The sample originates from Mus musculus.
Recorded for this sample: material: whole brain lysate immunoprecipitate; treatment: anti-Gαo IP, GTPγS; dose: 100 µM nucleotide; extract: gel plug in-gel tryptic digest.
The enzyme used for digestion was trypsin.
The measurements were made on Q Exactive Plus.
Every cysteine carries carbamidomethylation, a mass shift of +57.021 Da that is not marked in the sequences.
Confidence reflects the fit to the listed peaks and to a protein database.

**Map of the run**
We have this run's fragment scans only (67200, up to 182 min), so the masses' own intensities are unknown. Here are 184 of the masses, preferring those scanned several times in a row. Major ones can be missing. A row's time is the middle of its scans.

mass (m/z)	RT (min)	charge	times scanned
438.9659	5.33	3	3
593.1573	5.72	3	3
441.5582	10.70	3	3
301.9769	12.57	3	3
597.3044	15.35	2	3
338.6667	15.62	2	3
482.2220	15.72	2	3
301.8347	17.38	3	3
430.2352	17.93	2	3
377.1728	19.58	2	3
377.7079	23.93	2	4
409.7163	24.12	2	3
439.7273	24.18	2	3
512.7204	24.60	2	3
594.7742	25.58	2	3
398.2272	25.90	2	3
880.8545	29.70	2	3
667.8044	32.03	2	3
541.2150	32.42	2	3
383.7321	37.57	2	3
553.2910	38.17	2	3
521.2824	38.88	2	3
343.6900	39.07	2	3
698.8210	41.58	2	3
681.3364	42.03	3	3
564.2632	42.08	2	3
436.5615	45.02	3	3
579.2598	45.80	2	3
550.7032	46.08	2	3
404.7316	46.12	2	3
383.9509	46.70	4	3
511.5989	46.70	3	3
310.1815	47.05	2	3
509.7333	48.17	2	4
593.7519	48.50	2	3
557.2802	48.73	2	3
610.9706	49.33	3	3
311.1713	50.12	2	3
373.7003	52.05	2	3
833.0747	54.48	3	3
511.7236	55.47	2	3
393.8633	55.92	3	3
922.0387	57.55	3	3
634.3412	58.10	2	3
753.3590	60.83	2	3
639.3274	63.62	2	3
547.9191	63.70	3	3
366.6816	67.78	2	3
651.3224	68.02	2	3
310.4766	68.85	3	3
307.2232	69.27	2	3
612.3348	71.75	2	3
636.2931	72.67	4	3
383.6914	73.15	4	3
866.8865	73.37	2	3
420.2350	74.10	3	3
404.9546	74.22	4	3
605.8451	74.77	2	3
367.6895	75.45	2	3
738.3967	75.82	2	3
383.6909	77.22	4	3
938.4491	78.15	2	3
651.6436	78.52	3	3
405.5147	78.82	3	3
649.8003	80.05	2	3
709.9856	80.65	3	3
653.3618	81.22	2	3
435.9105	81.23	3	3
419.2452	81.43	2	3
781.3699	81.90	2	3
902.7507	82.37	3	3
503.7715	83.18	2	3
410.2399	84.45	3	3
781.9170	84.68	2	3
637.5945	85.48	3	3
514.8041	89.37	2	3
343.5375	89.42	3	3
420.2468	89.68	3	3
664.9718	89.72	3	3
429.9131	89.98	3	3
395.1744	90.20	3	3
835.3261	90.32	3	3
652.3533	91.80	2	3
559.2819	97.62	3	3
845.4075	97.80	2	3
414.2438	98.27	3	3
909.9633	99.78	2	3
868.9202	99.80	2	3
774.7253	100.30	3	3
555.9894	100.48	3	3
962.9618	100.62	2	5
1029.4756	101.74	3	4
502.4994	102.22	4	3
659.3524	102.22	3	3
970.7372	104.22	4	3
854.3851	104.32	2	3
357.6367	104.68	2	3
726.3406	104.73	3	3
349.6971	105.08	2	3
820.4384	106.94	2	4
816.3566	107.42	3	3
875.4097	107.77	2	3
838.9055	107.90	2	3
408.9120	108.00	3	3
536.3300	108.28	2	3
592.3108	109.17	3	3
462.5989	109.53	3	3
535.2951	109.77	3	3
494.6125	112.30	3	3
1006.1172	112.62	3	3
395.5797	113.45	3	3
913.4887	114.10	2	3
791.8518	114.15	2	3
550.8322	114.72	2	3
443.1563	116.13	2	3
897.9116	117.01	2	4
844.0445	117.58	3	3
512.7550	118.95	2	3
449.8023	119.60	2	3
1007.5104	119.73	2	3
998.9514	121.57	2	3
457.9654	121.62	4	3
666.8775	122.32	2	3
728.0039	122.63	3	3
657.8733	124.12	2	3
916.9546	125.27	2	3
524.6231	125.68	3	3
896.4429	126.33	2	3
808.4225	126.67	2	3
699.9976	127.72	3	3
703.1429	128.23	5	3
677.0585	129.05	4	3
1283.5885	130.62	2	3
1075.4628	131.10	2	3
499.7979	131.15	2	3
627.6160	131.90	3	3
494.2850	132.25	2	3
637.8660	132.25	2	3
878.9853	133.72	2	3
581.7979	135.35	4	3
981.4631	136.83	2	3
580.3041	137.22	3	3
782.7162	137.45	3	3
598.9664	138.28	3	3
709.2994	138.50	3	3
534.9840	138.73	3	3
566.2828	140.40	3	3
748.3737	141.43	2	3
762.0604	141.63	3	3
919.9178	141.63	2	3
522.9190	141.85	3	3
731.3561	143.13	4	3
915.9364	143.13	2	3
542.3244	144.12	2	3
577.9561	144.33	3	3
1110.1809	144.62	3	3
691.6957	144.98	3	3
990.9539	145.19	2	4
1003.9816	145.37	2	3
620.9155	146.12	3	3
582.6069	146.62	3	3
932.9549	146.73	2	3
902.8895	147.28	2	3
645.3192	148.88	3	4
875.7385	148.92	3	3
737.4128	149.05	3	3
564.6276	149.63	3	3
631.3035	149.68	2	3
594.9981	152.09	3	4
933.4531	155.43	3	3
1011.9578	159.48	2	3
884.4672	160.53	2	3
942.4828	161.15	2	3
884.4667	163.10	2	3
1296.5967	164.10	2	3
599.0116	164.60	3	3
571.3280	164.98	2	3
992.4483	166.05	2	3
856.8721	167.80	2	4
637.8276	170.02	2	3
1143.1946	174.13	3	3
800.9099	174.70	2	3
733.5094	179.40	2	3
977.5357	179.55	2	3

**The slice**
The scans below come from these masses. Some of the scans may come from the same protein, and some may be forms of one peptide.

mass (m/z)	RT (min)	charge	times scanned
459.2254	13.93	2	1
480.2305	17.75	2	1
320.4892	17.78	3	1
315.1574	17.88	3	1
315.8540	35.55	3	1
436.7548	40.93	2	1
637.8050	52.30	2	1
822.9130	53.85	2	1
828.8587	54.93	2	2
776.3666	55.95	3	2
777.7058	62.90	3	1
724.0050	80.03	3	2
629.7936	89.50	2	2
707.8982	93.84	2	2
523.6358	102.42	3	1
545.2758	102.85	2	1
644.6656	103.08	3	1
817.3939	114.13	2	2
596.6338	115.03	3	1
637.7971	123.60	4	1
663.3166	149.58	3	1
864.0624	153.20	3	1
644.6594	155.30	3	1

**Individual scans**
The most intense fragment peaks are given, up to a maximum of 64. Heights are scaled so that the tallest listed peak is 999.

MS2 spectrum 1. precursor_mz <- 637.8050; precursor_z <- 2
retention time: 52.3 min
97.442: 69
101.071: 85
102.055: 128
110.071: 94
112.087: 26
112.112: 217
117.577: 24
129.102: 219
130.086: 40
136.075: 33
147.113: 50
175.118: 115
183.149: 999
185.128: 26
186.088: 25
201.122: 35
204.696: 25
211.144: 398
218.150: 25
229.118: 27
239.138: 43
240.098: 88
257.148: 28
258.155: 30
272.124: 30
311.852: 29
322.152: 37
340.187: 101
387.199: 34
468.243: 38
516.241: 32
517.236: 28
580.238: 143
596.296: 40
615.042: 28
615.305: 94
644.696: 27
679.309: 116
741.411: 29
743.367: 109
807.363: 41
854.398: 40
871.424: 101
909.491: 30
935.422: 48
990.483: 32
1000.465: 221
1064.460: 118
Call: (+26.02)-ALEQQVEEM(+15.99)R [very likely]
Ion assignments: imm Q 101.071, imm E 102.055, imm R-NH3 112.087, y1 175.118, a2 183.149, VE-CO internal 201.122, b2 211.144, VE internal 229.118, y2-CH4SO 258.155, y2 322.152, b3 340.187, y3-CH4SO 387.199, b4 468.243, y4-CH4SO 516.241, y4 580.238, b5 596.296, y5-CH4SO 615.305, y5 679.309, y6-CH4SO 743.367, y6 807.363, y7-CH4SO 871.424, y7 935.422, y8-CH4SO 1000.465, y8 1064.460

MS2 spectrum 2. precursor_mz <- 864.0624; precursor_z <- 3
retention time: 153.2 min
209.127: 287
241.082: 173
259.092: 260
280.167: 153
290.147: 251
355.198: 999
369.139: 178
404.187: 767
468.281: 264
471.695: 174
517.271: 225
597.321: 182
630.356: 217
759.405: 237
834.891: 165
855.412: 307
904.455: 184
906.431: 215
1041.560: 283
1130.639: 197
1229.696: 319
Call: (+42.01)-IAQLEEELEEEQSNM(+15.99)ELLNDR [very likely]
Ion assignments: b2-H2O 209.127, EE-H2O internal 241.082, EE internal 259.092, y2 290.147, b3 355.198, y3 404.187, b4 468.281, y4 517.271, b5 597.321, y5 630.356, y6 759.405, b7 855.412, y7 906.431

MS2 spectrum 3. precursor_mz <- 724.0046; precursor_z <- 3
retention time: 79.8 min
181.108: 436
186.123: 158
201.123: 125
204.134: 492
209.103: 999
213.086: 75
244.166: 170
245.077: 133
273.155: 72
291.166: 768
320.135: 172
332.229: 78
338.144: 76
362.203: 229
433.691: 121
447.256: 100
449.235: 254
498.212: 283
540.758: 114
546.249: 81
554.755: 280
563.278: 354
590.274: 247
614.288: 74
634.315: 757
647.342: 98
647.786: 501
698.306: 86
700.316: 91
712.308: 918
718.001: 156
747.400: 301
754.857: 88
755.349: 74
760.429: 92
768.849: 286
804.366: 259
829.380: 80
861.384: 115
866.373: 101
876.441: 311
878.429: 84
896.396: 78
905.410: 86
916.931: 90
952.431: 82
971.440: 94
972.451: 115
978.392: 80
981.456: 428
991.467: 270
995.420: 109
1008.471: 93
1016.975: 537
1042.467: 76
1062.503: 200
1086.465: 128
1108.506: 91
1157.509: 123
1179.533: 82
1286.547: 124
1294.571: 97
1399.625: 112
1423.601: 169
Call: HAEQERDELADEIANSASGK [near certain]
Ion assignments: a2 181.108, y2-H2O 186.123, y2 204.134, b2 209.103, DE internal 245.077, y3-H2O 273.155, y3 291.166, b3-H2O 320.135, b3 338.144, y4 362.203, b7++ 433.691, y5 449.235, b8++ 498.212, y6-NH3 546.249, b9++ 554.755, y6 563.278, b10++ 590.274, y7 634.315, b11++ 647.786, b12++ 712.308, p-H2O+++ 718.001, y8 747.400, b13++ 768.849, b14++ 804.366, b15++ 861.384, b7 866.373, y9 876.441, b16-NH3++ 896.396, y17++ 916.931, y18-H2O++ 972.451, b8-NH3 978.392, y18++ 981.456, y10 991.467, b8 995.420, y19++ 1016.975, y11 1062.503, b9 1108.506, b10 1179.533, b11 1294.571, b12 1423.601

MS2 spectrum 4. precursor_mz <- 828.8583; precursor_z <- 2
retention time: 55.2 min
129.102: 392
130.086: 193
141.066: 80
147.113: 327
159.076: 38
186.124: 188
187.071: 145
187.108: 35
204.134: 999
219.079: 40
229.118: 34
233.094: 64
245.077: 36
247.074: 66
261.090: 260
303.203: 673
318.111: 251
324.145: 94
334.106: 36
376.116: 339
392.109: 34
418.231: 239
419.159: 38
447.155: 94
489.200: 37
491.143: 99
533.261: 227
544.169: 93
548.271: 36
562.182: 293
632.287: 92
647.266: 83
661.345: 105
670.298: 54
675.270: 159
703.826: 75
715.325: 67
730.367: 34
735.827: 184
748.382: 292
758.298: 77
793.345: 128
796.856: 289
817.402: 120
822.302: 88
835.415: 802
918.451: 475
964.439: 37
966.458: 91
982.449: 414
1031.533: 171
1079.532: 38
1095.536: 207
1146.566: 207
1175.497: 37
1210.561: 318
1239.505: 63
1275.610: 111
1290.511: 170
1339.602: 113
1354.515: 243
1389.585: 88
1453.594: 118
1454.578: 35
Call: ADMEDLM(+15.99)SSKDDVGK [near certain]
Ion assignments: y1-H2O 129.102, y1-NH3 130.086, y1 147.113, a2 159.076, y2-H2O 186.124, b2 187.071, y2-NH3 187.108, y2 204.134, DM-CO internal 219.079, DL internal 229.118, ME-CO internal 233.094, ED internal 245.077, DM internal 247.074, ME internal 261.090, y3 303.203, b3 318.111, DME internal 376.116, y4 418.231, a4 419.159, b4 447.155, MEDL internal 489.200, DMED internal 491.143, y5 533.261, b5-H2O 544.169, y10++ 548.271, b5 562.182, a6 647.266, y6 661.345, y12++ 670.298, b6 675.270, y13-CH4SO++ 703.826, y7-H2O 730.367, y13++ 735.827, y7 748.382, b7-CH4SO 758.298, y14++ 793.345, p-CH4SO++ 796.856, y8-H2O 817.402, b7 822.302, y8 835.415, y9-CH4SO 918.451, y9-H2O 964.439, y9 982.449, y10-CH4SO 1031.533, y10 1095.536, y11-CH4SO 1146.566, b11-CH4SO 1175.497, y11 1210.561, y12-CH4SO 1275.610, b12-CH4SO 1290.511, y12 1339.602, b12 1354.515, b13-CH4SO 1389.585, b13 1453.594

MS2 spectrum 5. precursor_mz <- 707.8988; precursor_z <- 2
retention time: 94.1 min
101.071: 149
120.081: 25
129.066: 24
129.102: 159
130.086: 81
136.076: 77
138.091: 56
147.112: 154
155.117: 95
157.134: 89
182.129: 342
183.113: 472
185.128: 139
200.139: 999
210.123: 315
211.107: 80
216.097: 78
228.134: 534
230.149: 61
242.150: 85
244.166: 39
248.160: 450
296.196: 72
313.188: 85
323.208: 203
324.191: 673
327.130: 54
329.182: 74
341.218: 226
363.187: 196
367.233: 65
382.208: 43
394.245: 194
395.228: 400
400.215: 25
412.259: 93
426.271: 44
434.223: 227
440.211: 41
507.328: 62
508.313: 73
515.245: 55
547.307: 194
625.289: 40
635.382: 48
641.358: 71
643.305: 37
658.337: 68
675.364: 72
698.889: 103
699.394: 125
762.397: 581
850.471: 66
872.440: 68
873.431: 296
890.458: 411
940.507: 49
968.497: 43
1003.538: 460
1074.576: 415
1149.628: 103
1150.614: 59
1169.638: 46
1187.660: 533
Call: QVLALQSQLADTK [near certain]
Ion assignments: a1 101.071, y1-H2O 129.102, y1-NH3 130.086, y1 147.112, LA-CO internal 157.134, LA internal 185.128, a2 200.139, b2-H2O 210.123, b2-NH3 211.107, QS internal 216.097, b2 228.134, y2-H2O 230.149, LQ internal 242.150, y2 248.160, ALQ internal 313.188, b3-H2O 323.208, b3-NH3 324.191, y6-H2O++ 329.182, b3 341.218, y3 363.187, b4-H2O 394.245, b4-NH3 395.228, ALQS internal 400.215, b4 412.259, LALQ internal 426.271, y4 434.223, b5-H2O 507.328, b5-NH3 508.313, y5 547.307, b6-H2O 635.382, y6-NH3 658.337, y6 675.364, p-H2O++ 698.889, p-H2O++ 13C 699.394, y7 762.397, b8-H2O 850.471, y8-H2O 872.440, y8-NH3 873.431, y8 890.458, y9 1003.538, y10 1074.576, b11-H2O 1149.628, b11-NH3 1150.614, y11 1187.660

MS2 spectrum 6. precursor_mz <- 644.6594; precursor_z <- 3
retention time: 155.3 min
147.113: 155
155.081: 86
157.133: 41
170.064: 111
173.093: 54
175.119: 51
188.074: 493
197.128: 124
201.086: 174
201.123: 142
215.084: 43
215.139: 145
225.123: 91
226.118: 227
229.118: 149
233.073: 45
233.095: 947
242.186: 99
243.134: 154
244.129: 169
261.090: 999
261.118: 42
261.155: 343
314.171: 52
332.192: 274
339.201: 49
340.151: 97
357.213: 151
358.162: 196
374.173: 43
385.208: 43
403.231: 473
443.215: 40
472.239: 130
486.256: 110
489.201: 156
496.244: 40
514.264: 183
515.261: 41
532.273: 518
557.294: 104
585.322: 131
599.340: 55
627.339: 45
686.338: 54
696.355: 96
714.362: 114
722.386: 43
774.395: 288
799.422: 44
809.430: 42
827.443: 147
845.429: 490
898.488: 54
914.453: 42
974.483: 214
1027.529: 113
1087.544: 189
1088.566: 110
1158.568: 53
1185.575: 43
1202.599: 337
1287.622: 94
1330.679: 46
Call: MEIDLKDLEAQ(+0.98)IEAANK [near certain]
Ion assignments: y1 147.113, EA-CO internal 173.093, EA internal 201.086, ID-CO internal 201.123, EI-CO internal 215.139, EI-H2O internal 225.123, ID internal 229.118, a2 233.095, LK internal 242.186, EI internal 243.134, y2-NH3 244.129, b2 261.090, y2 261.155, y6-H2O++ 314.171, y3 332.192, EID-H2O internal 340.151, DLK internal 357.213, EID internal 358.162, b3 374.173, IEAA internal 385.208, y4 403.231, LEAQ(+0.98) internal 443.215, DLKD internal 472.239, KDLE internal 486.256, b4 489.201, y5-H2O 514.264, y5 532.273, y6-H2O 627.339, y13++ 722.386, y7 774.395, y15-H2O++ 827.443, y8 845.429, y9 974.483, b9 1087.544, b10 1158.568, y11-NH3 1185.575, y11 1202.599, b11 1287.622, y12 1330.679

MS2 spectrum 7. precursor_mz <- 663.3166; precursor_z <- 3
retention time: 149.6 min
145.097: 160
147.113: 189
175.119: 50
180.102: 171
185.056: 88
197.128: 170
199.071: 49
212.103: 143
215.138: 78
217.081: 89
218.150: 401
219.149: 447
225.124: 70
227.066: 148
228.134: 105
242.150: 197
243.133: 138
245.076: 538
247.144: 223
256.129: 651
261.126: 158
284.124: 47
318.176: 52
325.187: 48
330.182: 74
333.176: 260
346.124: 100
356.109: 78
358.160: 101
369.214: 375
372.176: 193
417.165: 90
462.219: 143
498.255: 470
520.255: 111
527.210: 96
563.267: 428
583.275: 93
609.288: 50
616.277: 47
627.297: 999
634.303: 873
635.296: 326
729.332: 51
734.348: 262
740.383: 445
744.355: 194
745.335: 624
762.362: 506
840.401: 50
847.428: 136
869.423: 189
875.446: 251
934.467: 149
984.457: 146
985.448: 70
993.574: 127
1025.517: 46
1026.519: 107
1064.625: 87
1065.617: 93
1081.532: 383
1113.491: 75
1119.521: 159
Call: (+26.02)-TQLEELEDELQATEDAK [very likely]
Ion assignments: y1 147.113, LE-CO internal 215.138, ED-CO internal 217.081, y2 218.150, LE-H2O internal 225.124, ED-H2O internal 227.066, a2 228.134, QL internal 242.150, LE internal 243.133, ED internal 245.076, b2 256.129, y3 333.176, TED internal 346.124, LED internal 358.160, b3 369.214, LEE internal 372.176, y4 462.219, b4 498.255, y5 563.267, b5-H2O 609.288, b5 627.297, y6 634.303, b6 740.383, y7-H2O 744.355, y7-NH3 745.335, y7 762.362, b7 869.423, y8 875.446, b8 984.457, b9 1113.491, y10 1119.521

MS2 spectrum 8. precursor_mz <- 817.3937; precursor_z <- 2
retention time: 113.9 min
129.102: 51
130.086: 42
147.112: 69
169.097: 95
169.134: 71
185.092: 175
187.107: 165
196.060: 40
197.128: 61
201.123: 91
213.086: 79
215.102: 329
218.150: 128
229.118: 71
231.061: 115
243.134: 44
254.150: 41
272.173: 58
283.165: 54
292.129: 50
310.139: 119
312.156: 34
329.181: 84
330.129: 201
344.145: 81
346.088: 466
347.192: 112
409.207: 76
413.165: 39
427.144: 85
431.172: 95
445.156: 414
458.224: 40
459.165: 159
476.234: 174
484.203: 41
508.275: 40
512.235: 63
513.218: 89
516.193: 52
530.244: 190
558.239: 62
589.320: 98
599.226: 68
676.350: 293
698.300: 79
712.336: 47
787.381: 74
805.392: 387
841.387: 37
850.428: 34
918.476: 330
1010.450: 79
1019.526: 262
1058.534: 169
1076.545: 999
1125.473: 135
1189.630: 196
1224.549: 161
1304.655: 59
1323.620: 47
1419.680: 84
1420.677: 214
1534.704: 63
Call: VDDDLGTIESLEEAK [near certain]
Ion assignments: y1-H2O 129.102, y1-NH3 130.086, y1 147.112, a2 187.107, y2-NH3 201.123, b2 215.102, y2 218.150, DL internal 229.118, DD internal 231.061, IE internal 243.134, y3-H2O 329.181, b3 330.129, DDL internal 344.145, DDD internal 346.088, y3 347.192, b4-H2O 427.144, b4 445.156, y4-H2O 458.224, y4 476.234, a5 530.244, b5 558.239, y5 589.320, y6 676.350, b7-H2O 698.300, y7-H2O 787.381, y7 805.392, y8 918.476, y9 1019.526, y10-H2O 1058.534, y10 1076.545, y11 1189.630, y12 1304.655, y13 1419.680, y14 1534.704

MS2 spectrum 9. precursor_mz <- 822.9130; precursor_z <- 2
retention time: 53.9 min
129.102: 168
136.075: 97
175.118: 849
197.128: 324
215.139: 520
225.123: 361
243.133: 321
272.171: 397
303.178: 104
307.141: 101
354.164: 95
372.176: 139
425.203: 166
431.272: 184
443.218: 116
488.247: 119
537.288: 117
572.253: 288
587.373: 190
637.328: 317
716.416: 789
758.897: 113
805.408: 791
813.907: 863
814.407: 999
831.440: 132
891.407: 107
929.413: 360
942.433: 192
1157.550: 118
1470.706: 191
Call: ELEAELEDERKQR [near certain]
Ion assignments: y1 175.118, a2 215.139, b2-H2O 225.123, b2 243.133, y2 303.178, b3-H2O 354.164, b3 372.176, b4-H2O 425.203, y3 431.272, b4 443.218, y8++ 537.288, b5 572.253, y4 587.373, y10++ 637.328, y5 716.416, p-H2O++ 813.907, p-NH3++ 814.407, y6 831.440, b8 929.413, b12 1470.706

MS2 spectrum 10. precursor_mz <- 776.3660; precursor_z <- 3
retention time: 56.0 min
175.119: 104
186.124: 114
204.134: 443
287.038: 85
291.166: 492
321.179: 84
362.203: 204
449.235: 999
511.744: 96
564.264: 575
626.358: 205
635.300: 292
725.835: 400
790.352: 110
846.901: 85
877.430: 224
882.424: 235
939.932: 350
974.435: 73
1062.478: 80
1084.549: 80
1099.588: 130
Relative to scan 3, the neutral mass is about 157.08 Da heavier. Shared peaks include that scan's y2, y3, y4 and y5. Shifted by that mass, divided by the ion's charge: that scan's b15++ to 939.932 (b16++ here).
Call: RHAEQERDELADEIAN(+0.98)SASGK [very likely]
Ion assignments: y2-H2O 186.124, y2 204.134, y3 291.166, y4 362.203, y5 449.235, b8++ 511.744, y6 564.264, y7 635.300, b12++ 725.835, b13++ 790.352, b14++ 846.901, y9 877.430, b15++ 882.424, b16++ 939.932, y10-H2O 974.435, b19++ 1062.478

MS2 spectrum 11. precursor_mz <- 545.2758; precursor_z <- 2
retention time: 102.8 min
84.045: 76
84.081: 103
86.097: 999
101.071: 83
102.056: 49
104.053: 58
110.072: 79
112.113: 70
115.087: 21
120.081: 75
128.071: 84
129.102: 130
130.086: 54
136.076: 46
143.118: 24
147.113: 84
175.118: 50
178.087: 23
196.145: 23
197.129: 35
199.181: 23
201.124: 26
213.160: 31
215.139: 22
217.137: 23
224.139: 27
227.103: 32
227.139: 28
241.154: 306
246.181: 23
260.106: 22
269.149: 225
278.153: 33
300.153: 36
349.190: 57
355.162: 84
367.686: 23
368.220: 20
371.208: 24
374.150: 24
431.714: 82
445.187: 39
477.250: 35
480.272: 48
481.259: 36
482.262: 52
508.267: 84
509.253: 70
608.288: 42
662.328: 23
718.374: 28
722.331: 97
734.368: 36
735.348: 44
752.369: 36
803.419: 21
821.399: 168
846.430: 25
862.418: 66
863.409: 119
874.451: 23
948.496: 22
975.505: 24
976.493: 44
Call: (+26.02)-LEVNMQAMK [very likely]
Ion assignments: imm E-H2O 84.045, imm K-NH3 84.081, imm L/I 86.097, imm Q 101.071, imm E 102.056, imm M 104.053, a1 112.113, y1-H2O 129.102, y1-NH3 130.086, y1 147.113, a2 241.154, MQ internal 260.106, b2 269.149, y2 278.153, y3 349.190, b3 368.220, NMQ internal 374.150, NMQA internal 445.187, y4 477.250, b4 482.262, y5 608.288, y6 722.331, y7 821.399

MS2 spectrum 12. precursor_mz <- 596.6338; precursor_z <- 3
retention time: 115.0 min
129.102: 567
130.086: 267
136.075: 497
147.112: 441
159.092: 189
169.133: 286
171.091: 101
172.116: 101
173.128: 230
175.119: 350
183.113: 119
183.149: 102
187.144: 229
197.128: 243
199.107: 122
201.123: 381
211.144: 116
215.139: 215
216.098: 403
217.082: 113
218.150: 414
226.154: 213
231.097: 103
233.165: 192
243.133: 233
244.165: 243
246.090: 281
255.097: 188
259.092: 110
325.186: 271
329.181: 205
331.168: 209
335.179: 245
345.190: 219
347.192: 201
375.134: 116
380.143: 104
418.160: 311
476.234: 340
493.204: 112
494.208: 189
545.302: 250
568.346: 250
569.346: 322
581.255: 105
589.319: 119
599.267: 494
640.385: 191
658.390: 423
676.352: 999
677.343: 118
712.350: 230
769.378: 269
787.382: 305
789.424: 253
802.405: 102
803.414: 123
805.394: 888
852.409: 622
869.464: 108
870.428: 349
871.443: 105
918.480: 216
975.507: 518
Against scan 8, the neutral mass is about 154.11 Da heavier. Shared peaks include scan 8's y1, y2, y3, y4, y5, y6, y7 and y8. Shifted by that mass: that scan's b4 to 599.267 (b5 here), b5 to 712.350 (b6 here).
Call: (+26.02)-KVDDDLGTIESLEEAK [toss-up]
Ion assignments: y1-H2O 129.102, y1-NH3 130.086, y1 147.112, TI-CO internal 187.144, TI-H2O internal 197.128, y2-NH3 201.123, TI internal 215.139, ES internal 217.082, y2 218.150, EE-CO internal 231.097, IE internal 243.133, EE internal 259.092, y3-H2O 329.181, y3 347.192, y4 476.234, b5-H2O 581.255, y5 589.319, b5 599.267, y6 676.352, b6 712.350, b7 769.378, y7-H2O 787.382, y7 805.394, b8-H2O 852.409, b8 870.428, y8 918.480

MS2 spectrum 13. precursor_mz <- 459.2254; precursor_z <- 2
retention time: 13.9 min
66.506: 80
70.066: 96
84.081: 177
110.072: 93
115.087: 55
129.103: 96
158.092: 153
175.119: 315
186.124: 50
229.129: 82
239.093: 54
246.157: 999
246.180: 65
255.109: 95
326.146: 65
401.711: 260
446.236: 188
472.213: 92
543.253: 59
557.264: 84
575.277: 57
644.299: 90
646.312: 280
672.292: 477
Call: DRAEAEAR [near certain]
Ion assignments: y1-NH3 158.092, y1 175.119, y2-NH3 229.129, y2 246.157, b2-NH3 255.109, b3-NH3 326.146, y7++ 401.711, y4 446.236, b4 472.213, b5 543.253, y5-H2O 557.264, y5 575.277, a6 644.299, y6 646.312, b6 672.292

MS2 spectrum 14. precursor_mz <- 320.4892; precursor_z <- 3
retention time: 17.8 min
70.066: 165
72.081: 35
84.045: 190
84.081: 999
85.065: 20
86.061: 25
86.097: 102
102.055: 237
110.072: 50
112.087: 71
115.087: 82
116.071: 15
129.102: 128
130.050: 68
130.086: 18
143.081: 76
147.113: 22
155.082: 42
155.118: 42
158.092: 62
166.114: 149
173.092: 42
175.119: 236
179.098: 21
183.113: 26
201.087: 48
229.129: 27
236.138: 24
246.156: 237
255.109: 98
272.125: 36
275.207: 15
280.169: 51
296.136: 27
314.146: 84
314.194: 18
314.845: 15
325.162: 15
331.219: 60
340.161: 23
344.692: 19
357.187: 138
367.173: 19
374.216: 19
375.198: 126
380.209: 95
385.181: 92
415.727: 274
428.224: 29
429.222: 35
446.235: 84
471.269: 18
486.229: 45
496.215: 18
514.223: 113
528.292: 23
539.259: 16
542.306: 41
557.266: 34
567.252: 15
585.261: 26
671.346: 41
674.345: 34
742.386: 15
Against scan 13, the neutral mass is about 42.01 Da heavier. Shared peaks include scan 13's y1, y2 and y4. Moved by the same mass: scan 13's b4 to 514.223, b5 to 585.261.
Call: (+42.01)-DRAEAEAR [very likely]
Ion assignments: imm E-H2O 84.045, imm E 102.055, imm R-NH3 112.087, a1 130.050, y1-NH3 158.092, y1 175.119, y3-H2O++ 179.098, y2-NH3 229.129, y2 246.156, AEA internal 272.125, b2-H2O 296.136, b2 314.146, a3 357.187, b3-H2O 367.173, y3 375.198, b3 385.181, y4-H2O 428.224, y4 446.235, a4 486.229, b4-H2O 496.215, b4 514.223, y5-H2O 557.266, b5-H2O 567.252, b5 585.261

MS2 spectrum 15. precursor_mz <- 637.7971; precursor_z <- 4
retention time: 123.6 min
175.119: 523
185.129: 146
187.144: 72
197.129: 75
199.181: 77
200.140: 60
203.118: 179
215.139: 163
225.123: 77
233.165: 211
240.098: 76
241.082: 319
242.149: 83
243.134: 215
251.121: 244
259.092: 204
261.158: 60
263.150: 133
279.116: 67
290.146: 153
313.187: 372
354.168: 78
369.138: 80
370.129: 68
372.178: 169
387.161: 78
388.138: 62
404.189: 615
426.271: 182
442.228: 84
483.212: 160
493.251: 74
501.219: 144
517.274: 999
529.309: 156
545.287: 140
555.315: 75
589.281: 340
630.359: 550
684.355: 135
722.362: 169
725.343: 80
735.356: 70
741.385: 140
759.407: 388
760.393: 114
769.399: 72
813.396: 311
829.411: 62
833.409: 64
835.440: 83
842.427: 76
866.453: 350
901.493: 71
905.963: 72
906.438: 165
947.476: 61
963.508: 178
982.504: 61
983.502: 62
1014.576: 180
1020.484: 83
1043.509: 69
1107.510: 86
Relative to scan 2, the neutral mass is about 42.01 Da lighter. Recurring here: that scan's y2, y3, y4, y5, y6 and y7. Shifted by that mass: scan 2's b3 to 313.187, b4 to 426.271, b5 to 555.315, b7 to 813.396.
Call: IAQLEEELEEEQSNM(+15.99)ELLNDR [near certain]
Ion assignments: y1 175.119, b2 185.129, LE-CO internal 215.139, LE-H2O internal 225.123, EE-H2O internal 241.082, QL internal 242.149, LE internal 243.134, EE internal 259.092, y2 290.146, b3 313.187, LEE-H2O internal 354.168, LEE internal 372.178, y3-NH3 387.161, EEE internal 388.138, y3 404.189, b4 426.271, AQLE internal 442.228, LEEE internal 501.219, y4 517.274, b5 555.315, y5 630.359, b6 684.355, y6-H2O 741.385, y6 759.407, b7 813.396, y7 906.438, y8 1020.484, y9-CH4SO 1043.509, y9 1107.510

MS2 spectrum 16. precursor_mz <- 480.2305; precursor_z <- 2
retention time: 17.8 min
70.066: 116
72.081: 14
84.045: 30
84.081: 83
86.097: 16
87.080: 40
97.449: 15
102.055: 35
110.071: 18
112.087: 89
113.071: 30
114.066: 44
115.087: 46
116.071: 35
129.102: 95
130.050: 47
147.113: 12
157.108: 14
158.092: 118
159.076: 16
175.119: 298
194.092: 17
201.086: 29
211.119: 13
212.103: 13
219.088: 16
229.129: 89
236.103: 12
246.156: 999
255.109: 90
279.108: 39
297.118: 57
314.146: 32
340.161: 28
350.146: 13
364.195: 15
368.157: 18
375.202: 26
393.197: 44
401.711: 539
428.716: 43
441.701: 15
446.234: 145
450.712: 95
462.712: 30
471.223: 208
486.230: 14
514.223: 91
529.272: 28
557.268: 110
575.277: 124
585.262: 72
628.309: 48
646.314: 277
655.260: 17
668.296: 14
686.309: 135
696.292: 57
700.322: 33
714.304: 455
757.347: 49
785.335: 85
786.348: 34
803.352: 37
Same neutral mass as scan 14, in a different charge state and at about the same time. The peaks in common include that scan's b2, b4, b5, y1, y2, y3 and y4.
Call: (+42.01)-DRAEAEAR [very likely]
Ion assignments: imm E-H2O 84.045, imm E 102.055, imm R-NH3 112.087, a1 130.050, y1-H2O 157.108, y1-NH3 158.092, y1 175.119, AE internal 201.086, y2-NH3 229.129, y2 246.156, b2-NH3 297.118, b2 314.146, b3-NH3 368.157, y3 375.202, y7-NH3++ 393.197, y7++ 401.711, y4 446.234, p-H2O++ 471.223, a4 486.230, b4 514.223, y5-H2O 557.268, y5 575.277, b5 585.262, y6-H2O 628.309, y6 646.314, a6 686.309, b6-H2O 696.292, b6 714.304, a7 757.347, b7 785.335

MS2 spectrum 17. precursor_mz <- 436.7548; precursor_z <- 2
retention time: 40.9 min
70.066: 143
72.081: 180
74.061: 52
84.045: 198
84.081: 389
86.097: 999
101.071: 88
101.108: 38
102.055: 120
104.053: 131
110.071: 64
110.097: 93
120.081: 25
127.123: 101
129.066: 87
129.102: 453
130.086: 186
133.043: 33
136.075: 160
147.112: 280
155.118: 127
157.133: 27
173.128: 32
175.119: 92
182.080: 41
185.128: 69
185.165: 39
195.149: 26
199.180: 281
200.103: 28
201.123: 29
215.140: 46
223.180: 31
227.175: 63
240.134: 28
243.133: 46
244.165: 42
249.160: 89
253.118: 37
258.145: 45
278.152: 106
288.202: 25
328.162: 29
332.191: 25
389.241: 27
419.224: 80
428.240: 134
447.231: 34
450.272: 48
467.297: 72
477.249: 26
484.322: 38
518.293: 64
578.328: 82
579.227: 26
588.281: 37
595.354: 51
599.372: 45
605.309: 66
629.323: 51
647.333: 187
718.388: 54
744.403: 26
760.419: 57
Call: (+26.02)-KLQAQMK [very likely]
Ion assignments: imm Q-NH3 84.045, imm K-NH3 84.081, imm L/I 86.097, imm Q 101.071, imm K 101.108, imm M 104.053, a1 127.123, y1-H2O 129.102, y1-NH3 130.086, y1 147.112, b1 155.118, y2 278.152, QAQ internal 328.162, p-NH3++ 428.240, b4-NH3 450.272, b4 467.297, y4 477.249, b5-NH3 578.328, y5-NH3 588.281, b5 595.354, y5 605.309, y6 718.388

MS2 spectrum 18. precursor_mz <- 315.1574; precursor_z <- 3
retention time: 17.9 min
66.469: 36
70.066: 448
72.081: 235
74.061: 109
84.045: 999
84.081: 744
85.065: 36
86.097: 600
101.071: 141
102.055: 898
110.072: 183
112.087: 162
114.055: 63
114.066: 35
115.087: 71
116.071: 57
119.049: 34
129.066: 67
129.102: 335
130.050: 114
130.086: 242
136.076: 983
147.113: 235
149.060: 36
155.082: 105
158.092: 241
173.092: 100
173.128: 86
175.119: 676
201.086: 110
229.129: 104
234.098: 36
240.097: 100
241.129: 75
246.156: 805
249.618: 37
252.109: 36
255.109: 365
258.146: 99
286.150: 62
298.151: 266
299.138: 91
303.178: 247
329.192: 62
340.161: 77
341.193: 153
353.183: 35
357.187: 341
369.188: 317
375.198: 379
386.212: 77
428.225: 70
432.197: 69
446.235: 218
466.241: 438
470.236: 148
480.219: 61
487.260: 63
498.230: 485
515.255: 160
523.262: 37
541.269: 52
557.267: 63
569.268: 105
Against scan 13, this peptide measures about 26.01 Da heavier. Recurring here: scan 13's y1, y2 and y4. Shifted by that mass: scan 13's b4 to 498.230, b5 to 569.268.
Call: (+26.02)-DRAEAEAR [likely]
Ion assignments: imm E-H2O 84.045, imm E 102.055, imm R-NH3 112.087, a1 114.055, y1-NH3 158.092, y1 175.119, y2-NH3 229.129, y2 246.156, b4++ 249.618, b2 298.151, a3 341.193, y3-H2O 357.187, b3 369.188, y3 375.198, y4-H2O 428.225, y4 446.235, a4 470.236, b4-H2O 480.219, b4 498.230, a5 541.269, y5-H2O 557.267, b5 569.268

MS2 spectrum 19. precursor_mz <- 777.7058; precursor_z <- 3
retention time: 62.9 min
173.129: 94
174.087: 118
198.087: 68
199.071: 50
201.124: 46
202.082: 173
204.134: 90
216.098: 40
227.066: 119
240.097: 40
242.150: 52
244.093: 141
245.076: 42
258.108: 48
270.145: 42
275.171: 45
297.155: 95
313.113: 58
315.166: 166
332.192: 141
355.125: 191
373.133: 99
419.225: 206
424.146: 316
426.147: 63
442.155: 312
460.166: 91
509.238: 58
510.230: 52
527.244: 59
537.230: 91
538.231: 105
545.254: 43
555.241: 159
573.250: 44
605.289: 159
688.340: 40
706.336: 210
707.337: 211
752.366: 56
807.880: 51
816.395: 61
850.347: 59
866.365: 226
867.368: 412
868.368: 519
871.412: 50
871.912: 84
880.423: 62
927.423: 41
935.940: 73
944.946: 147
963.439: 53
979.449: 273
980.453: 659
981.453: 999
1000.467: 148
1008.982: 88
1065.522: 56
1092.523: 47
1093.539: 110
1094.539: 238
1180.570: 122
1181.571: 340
Call: NSLQEQQEEEEEARKNLEK [very likely]
Ion assignments: a2 174.087, b2 202.082, b3-H2O 297.155, b3 315.166, b5-NH3 555.241, y12++ 752.366, y13-NH3++ 807.880, y13++ 816.395, y14-H2O++ 871.412, y14-NH3++ 871.912, y14++ 880.423, y15-H2O++ 935.940, y15++ 944.946, y16-NH3++ 1000.467, y16++ 1008.982, y17++ 1065.522

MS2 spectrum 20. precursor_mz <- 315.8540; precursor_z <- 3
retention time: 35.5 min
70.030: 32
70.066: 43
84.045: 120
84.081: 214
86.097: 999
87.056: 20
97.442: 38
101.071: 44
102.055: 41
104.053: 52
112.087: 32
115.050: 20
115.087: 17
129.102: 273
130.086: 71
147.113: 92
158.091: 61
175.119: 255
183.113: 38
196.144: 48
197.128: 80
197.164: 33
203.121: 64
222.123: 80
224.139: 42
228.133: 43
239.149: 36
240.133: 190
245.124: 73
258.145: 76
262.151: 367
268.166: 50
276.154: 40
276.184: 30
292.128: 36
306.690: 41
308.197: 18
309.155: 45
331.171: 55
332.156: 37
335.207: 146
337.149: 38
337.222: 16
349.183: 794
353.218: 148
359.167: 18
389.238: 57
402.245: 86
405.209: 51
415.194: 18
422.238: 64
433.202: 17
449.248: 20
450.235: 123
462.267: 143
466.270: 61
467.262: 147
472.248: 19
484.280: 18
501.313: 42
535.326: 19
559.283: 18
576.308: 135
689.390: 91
Call: QKLNLSSR [near certain]
Ion assignments: imm Q-NH3 84.045, imm K-NH3 84.081, imm L/I 86.097, imm N 87.056, a1 101.071, imm R-NH3 112.087, y1-NH3 158.091, y1 175.119, LN internal 228.133, b2-H2O 239.149, b2-NH3 240.133, y2-NH3 245.124, y2 262.151, y3-H2O 331.171, y3-NH3 332.156, y3 349.183, b3-NH3 353.218, y4 462.267, b4-NH3 467.262, y5-NH3 559.283, y5 576.308, y6 689.390

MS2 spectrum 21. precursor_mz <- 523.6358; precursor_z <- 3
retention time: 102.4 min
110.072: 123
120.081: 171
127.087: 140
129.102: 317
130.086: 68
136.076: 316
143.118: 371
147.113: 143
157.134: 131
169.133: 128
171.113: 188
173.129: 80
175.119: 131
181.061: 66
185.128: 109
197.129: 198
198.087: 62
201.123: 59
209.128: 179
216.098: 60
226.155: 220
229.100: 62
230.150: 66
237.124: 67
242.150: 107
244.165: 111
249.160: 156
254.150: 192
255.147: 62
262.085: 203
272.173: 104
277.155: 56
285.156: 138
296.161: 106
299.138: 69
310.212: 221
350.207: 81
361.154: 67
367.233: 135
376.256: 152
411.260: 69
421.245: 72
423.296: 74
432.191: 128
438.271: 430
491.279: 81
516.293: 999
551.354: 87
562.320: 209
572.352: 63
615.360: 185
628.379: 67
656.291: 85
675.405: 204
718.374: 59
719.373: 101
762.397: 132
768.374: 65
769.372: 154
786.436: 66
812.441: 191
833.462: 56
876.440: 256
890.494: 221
Call: (+26.02)-QVLALQSQLADTKK [very likely]
Ion assignments: a1 127.087, y1-H2O 129.102, y1-NH3 130.086, y1 147.113, a2 226.155, b2-NH3 237.124, b2 254.150, b3-NH3 350.207, b3 367.233, y3 376.256, b4-NH3 421.245, b4 438.271, y4 491.279, b5 551.354, y5 562.320, y6 675.405, y7-NH3 786.436, y8 890.494

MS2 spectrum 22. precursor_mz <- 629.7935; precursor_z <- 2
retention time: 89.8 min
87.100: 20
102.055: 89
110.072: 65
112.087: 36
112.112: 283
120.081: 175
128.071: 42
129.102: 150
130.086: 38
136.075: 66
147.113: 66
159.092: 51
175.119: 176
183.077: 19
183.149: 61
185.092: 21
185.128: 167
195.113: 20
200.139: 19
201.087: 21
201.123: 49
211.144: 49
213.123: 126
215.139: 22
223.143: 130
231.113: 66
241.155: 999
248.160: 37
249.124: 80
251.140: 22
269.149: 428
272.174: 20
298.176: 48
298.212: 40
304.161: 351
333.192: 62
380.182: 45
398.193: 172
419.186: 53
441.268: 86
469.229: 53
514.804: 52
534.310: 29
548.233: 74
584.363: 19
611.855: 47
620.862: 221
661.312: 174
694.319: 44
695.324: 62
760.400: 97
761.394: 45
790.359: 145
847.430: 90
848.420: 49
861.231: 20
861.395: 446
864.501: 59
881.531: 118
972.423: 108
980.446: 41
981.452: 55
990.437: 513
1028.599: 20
Call: (+26.02)-ELEAELEDER [very likely]
Ion assignments: imm E 102.055, imm R-NH3 112.087, a1 128.071, y1 175.119, EA-H2O internal 183.077, EA internal 201.087, a2 241.155, b2-H2O 251.140, b2 269.149, y2 304.161, b3-H2O 380.182, b3 398.193, y3 419.186, b4 469.229, y4 548.233, y5 661.312, y6 790.359, y7 861.395, y8-H2O 972.423, y8 990.437

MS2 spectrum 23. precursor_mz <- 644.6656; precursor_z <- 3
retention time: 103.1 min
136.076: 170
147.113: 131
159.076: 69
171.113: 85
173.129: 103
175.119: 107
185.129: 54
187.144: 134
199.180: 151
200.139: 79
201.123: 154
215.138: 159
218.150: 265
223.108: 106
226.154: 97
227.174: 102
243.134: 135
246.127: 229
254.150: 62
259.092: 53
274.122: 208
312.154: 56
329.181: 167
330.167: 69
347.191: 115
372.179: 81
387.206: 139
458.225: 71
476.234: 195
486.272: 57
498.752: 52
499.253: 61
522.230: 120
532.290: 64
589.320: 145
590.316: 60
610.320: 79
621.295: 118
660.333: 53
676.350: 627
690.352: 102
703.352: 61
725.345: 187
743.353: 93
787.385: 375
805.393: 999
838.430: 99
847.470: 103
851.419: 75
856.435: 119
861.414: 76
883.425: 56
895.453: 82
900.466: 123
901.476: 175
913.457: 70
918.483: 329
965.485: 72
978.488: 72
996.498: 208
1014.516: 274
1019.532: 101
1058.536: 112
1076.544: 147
Against scan 8, this peptide measures about 298.20 Da heavier. The peaks in common include scan 8's y3, y4, y5, y6, y7, y8, y9 and y10. Moved by the same mass: that scan's b4 to 743.353 (b6 here), b5 to 856.435 (b7 here).
Call: (+42.01)-KKVDDDLGTIESLEEAK [very likely]
Ion assignments: y1 147.113, GT internal 159.076, b1 171.113, TI-CO internal 187.144, y2-H2O 200.139, y2-NH3 201.123, TI internal 215.138, y2 218.150, IE internal 243.134, EE internal 259.092, y3-H2O 329.181, y3-NH3 330.167, y3 347.191, b6++ 372.179, y4-H2O 458.225, y4 476.234, b9-H2O++ 498.752, b9-NH3++ 499.253, y5 589.320, b5-H2O 610.320, y6 676.350, b6-H2O 725.345, b6 743.353, y7-H2O 787.385, y7 805.393, b7-H2O 838.430, b7 856.435, b8-H2O 895.453, y8-H2O 900.466, b8 913.457, y8 918.483, b9-H2O 996.498, b9 1014.516, y9 1019.532, y10-H2O 1058.536, y10 1076.544

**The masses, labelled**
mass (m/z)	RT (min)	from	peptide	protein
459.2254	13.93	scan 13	DRAEAEAR	Myh10 (or a close relative)
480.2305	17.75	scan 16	(+42.01)-DRAEAEAR	Myh10 (or a close relative)
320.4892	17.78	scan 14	(+42.01)-DRAEAEAR	Myh10 (or a close relative)
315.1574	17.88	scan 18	(+26.02)-DRAEAEAR (uncertain)	Myh10 (or a close relative), if the peptide is right
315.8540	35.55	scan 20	QKLNLSSR	Myh10
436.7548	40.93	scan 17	(+26.02)-KLQAQMK	Myh10 (or a close relative)
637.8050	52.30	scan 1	(+26.02)-ALEQQVEEM(+15.99)R	Myh10
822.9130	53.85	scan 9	ELEAELEDERKQR	Myh10
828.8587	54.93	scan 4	ADMEDLM(+15.99)SSKDDVGK	Myh10
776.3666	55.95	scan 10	RHAEQERDELADEIAN(+0.98)SASGK	Myh10
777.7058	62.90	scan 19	NSLQEQQEEEEEARKNLEK	Myh10
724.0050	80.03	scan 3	HAEQERDELADEIANSASGK	Myh10
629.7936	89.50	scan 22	(+26.02)-ELEAELEDER	Myh10
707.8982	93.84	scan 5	QVLALQSQLADTK	Myh10
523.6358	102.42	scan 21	(+26.02)-QVLALQSQLADTKK	Myh10
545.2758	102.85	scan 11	(+26.02)-LEVNMQAMK	Myh10
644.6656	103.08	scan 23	(+42.01)-KKVDDDLGTIESLEEAK	Myh10
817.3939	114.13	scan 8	VDDDLGTIESLEEAK	Myh10
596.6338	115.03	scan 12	(+26.02)-KVDDDLGTIESLEEAK (uncertain)	Myh10, if the peptide is right
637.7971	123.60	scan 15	IAQLEEELEEEQSNM(+15.99)ELLNDR	Myh10
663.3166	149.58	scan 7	(+26.02)-TQLEELEDELQATEDAK	Myh10 (or a close relative)
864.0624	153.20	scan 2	(+42.01)-IAQLEEELEEEQSNM(+15.99)ELLNDR	Myh10
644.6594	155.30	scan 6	MEIDLKDLEAQ(+0.98)IEAANK	Myh10

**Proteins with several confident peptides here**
- Scans 1, 2, 3, 4, 5, 6, 7, 8, 9, 10, 11, 13, 14, 15, 16, 17, 19, 20, 21, 22 and 23: 18 peptides of Myosin-10 (Myh10, Q61879). These scans cover residues 1330-1337, 1346-1394, 1472-1479, 1511-1525, 1536-1562, 1565-1573, 1600-1612, 1622-1638, 1649-1655, 1704-1724 and 1738-1758 of its 1976 residues. 3 of the peptides could also come from a close relative. Scans 12 and 18 may belong here too.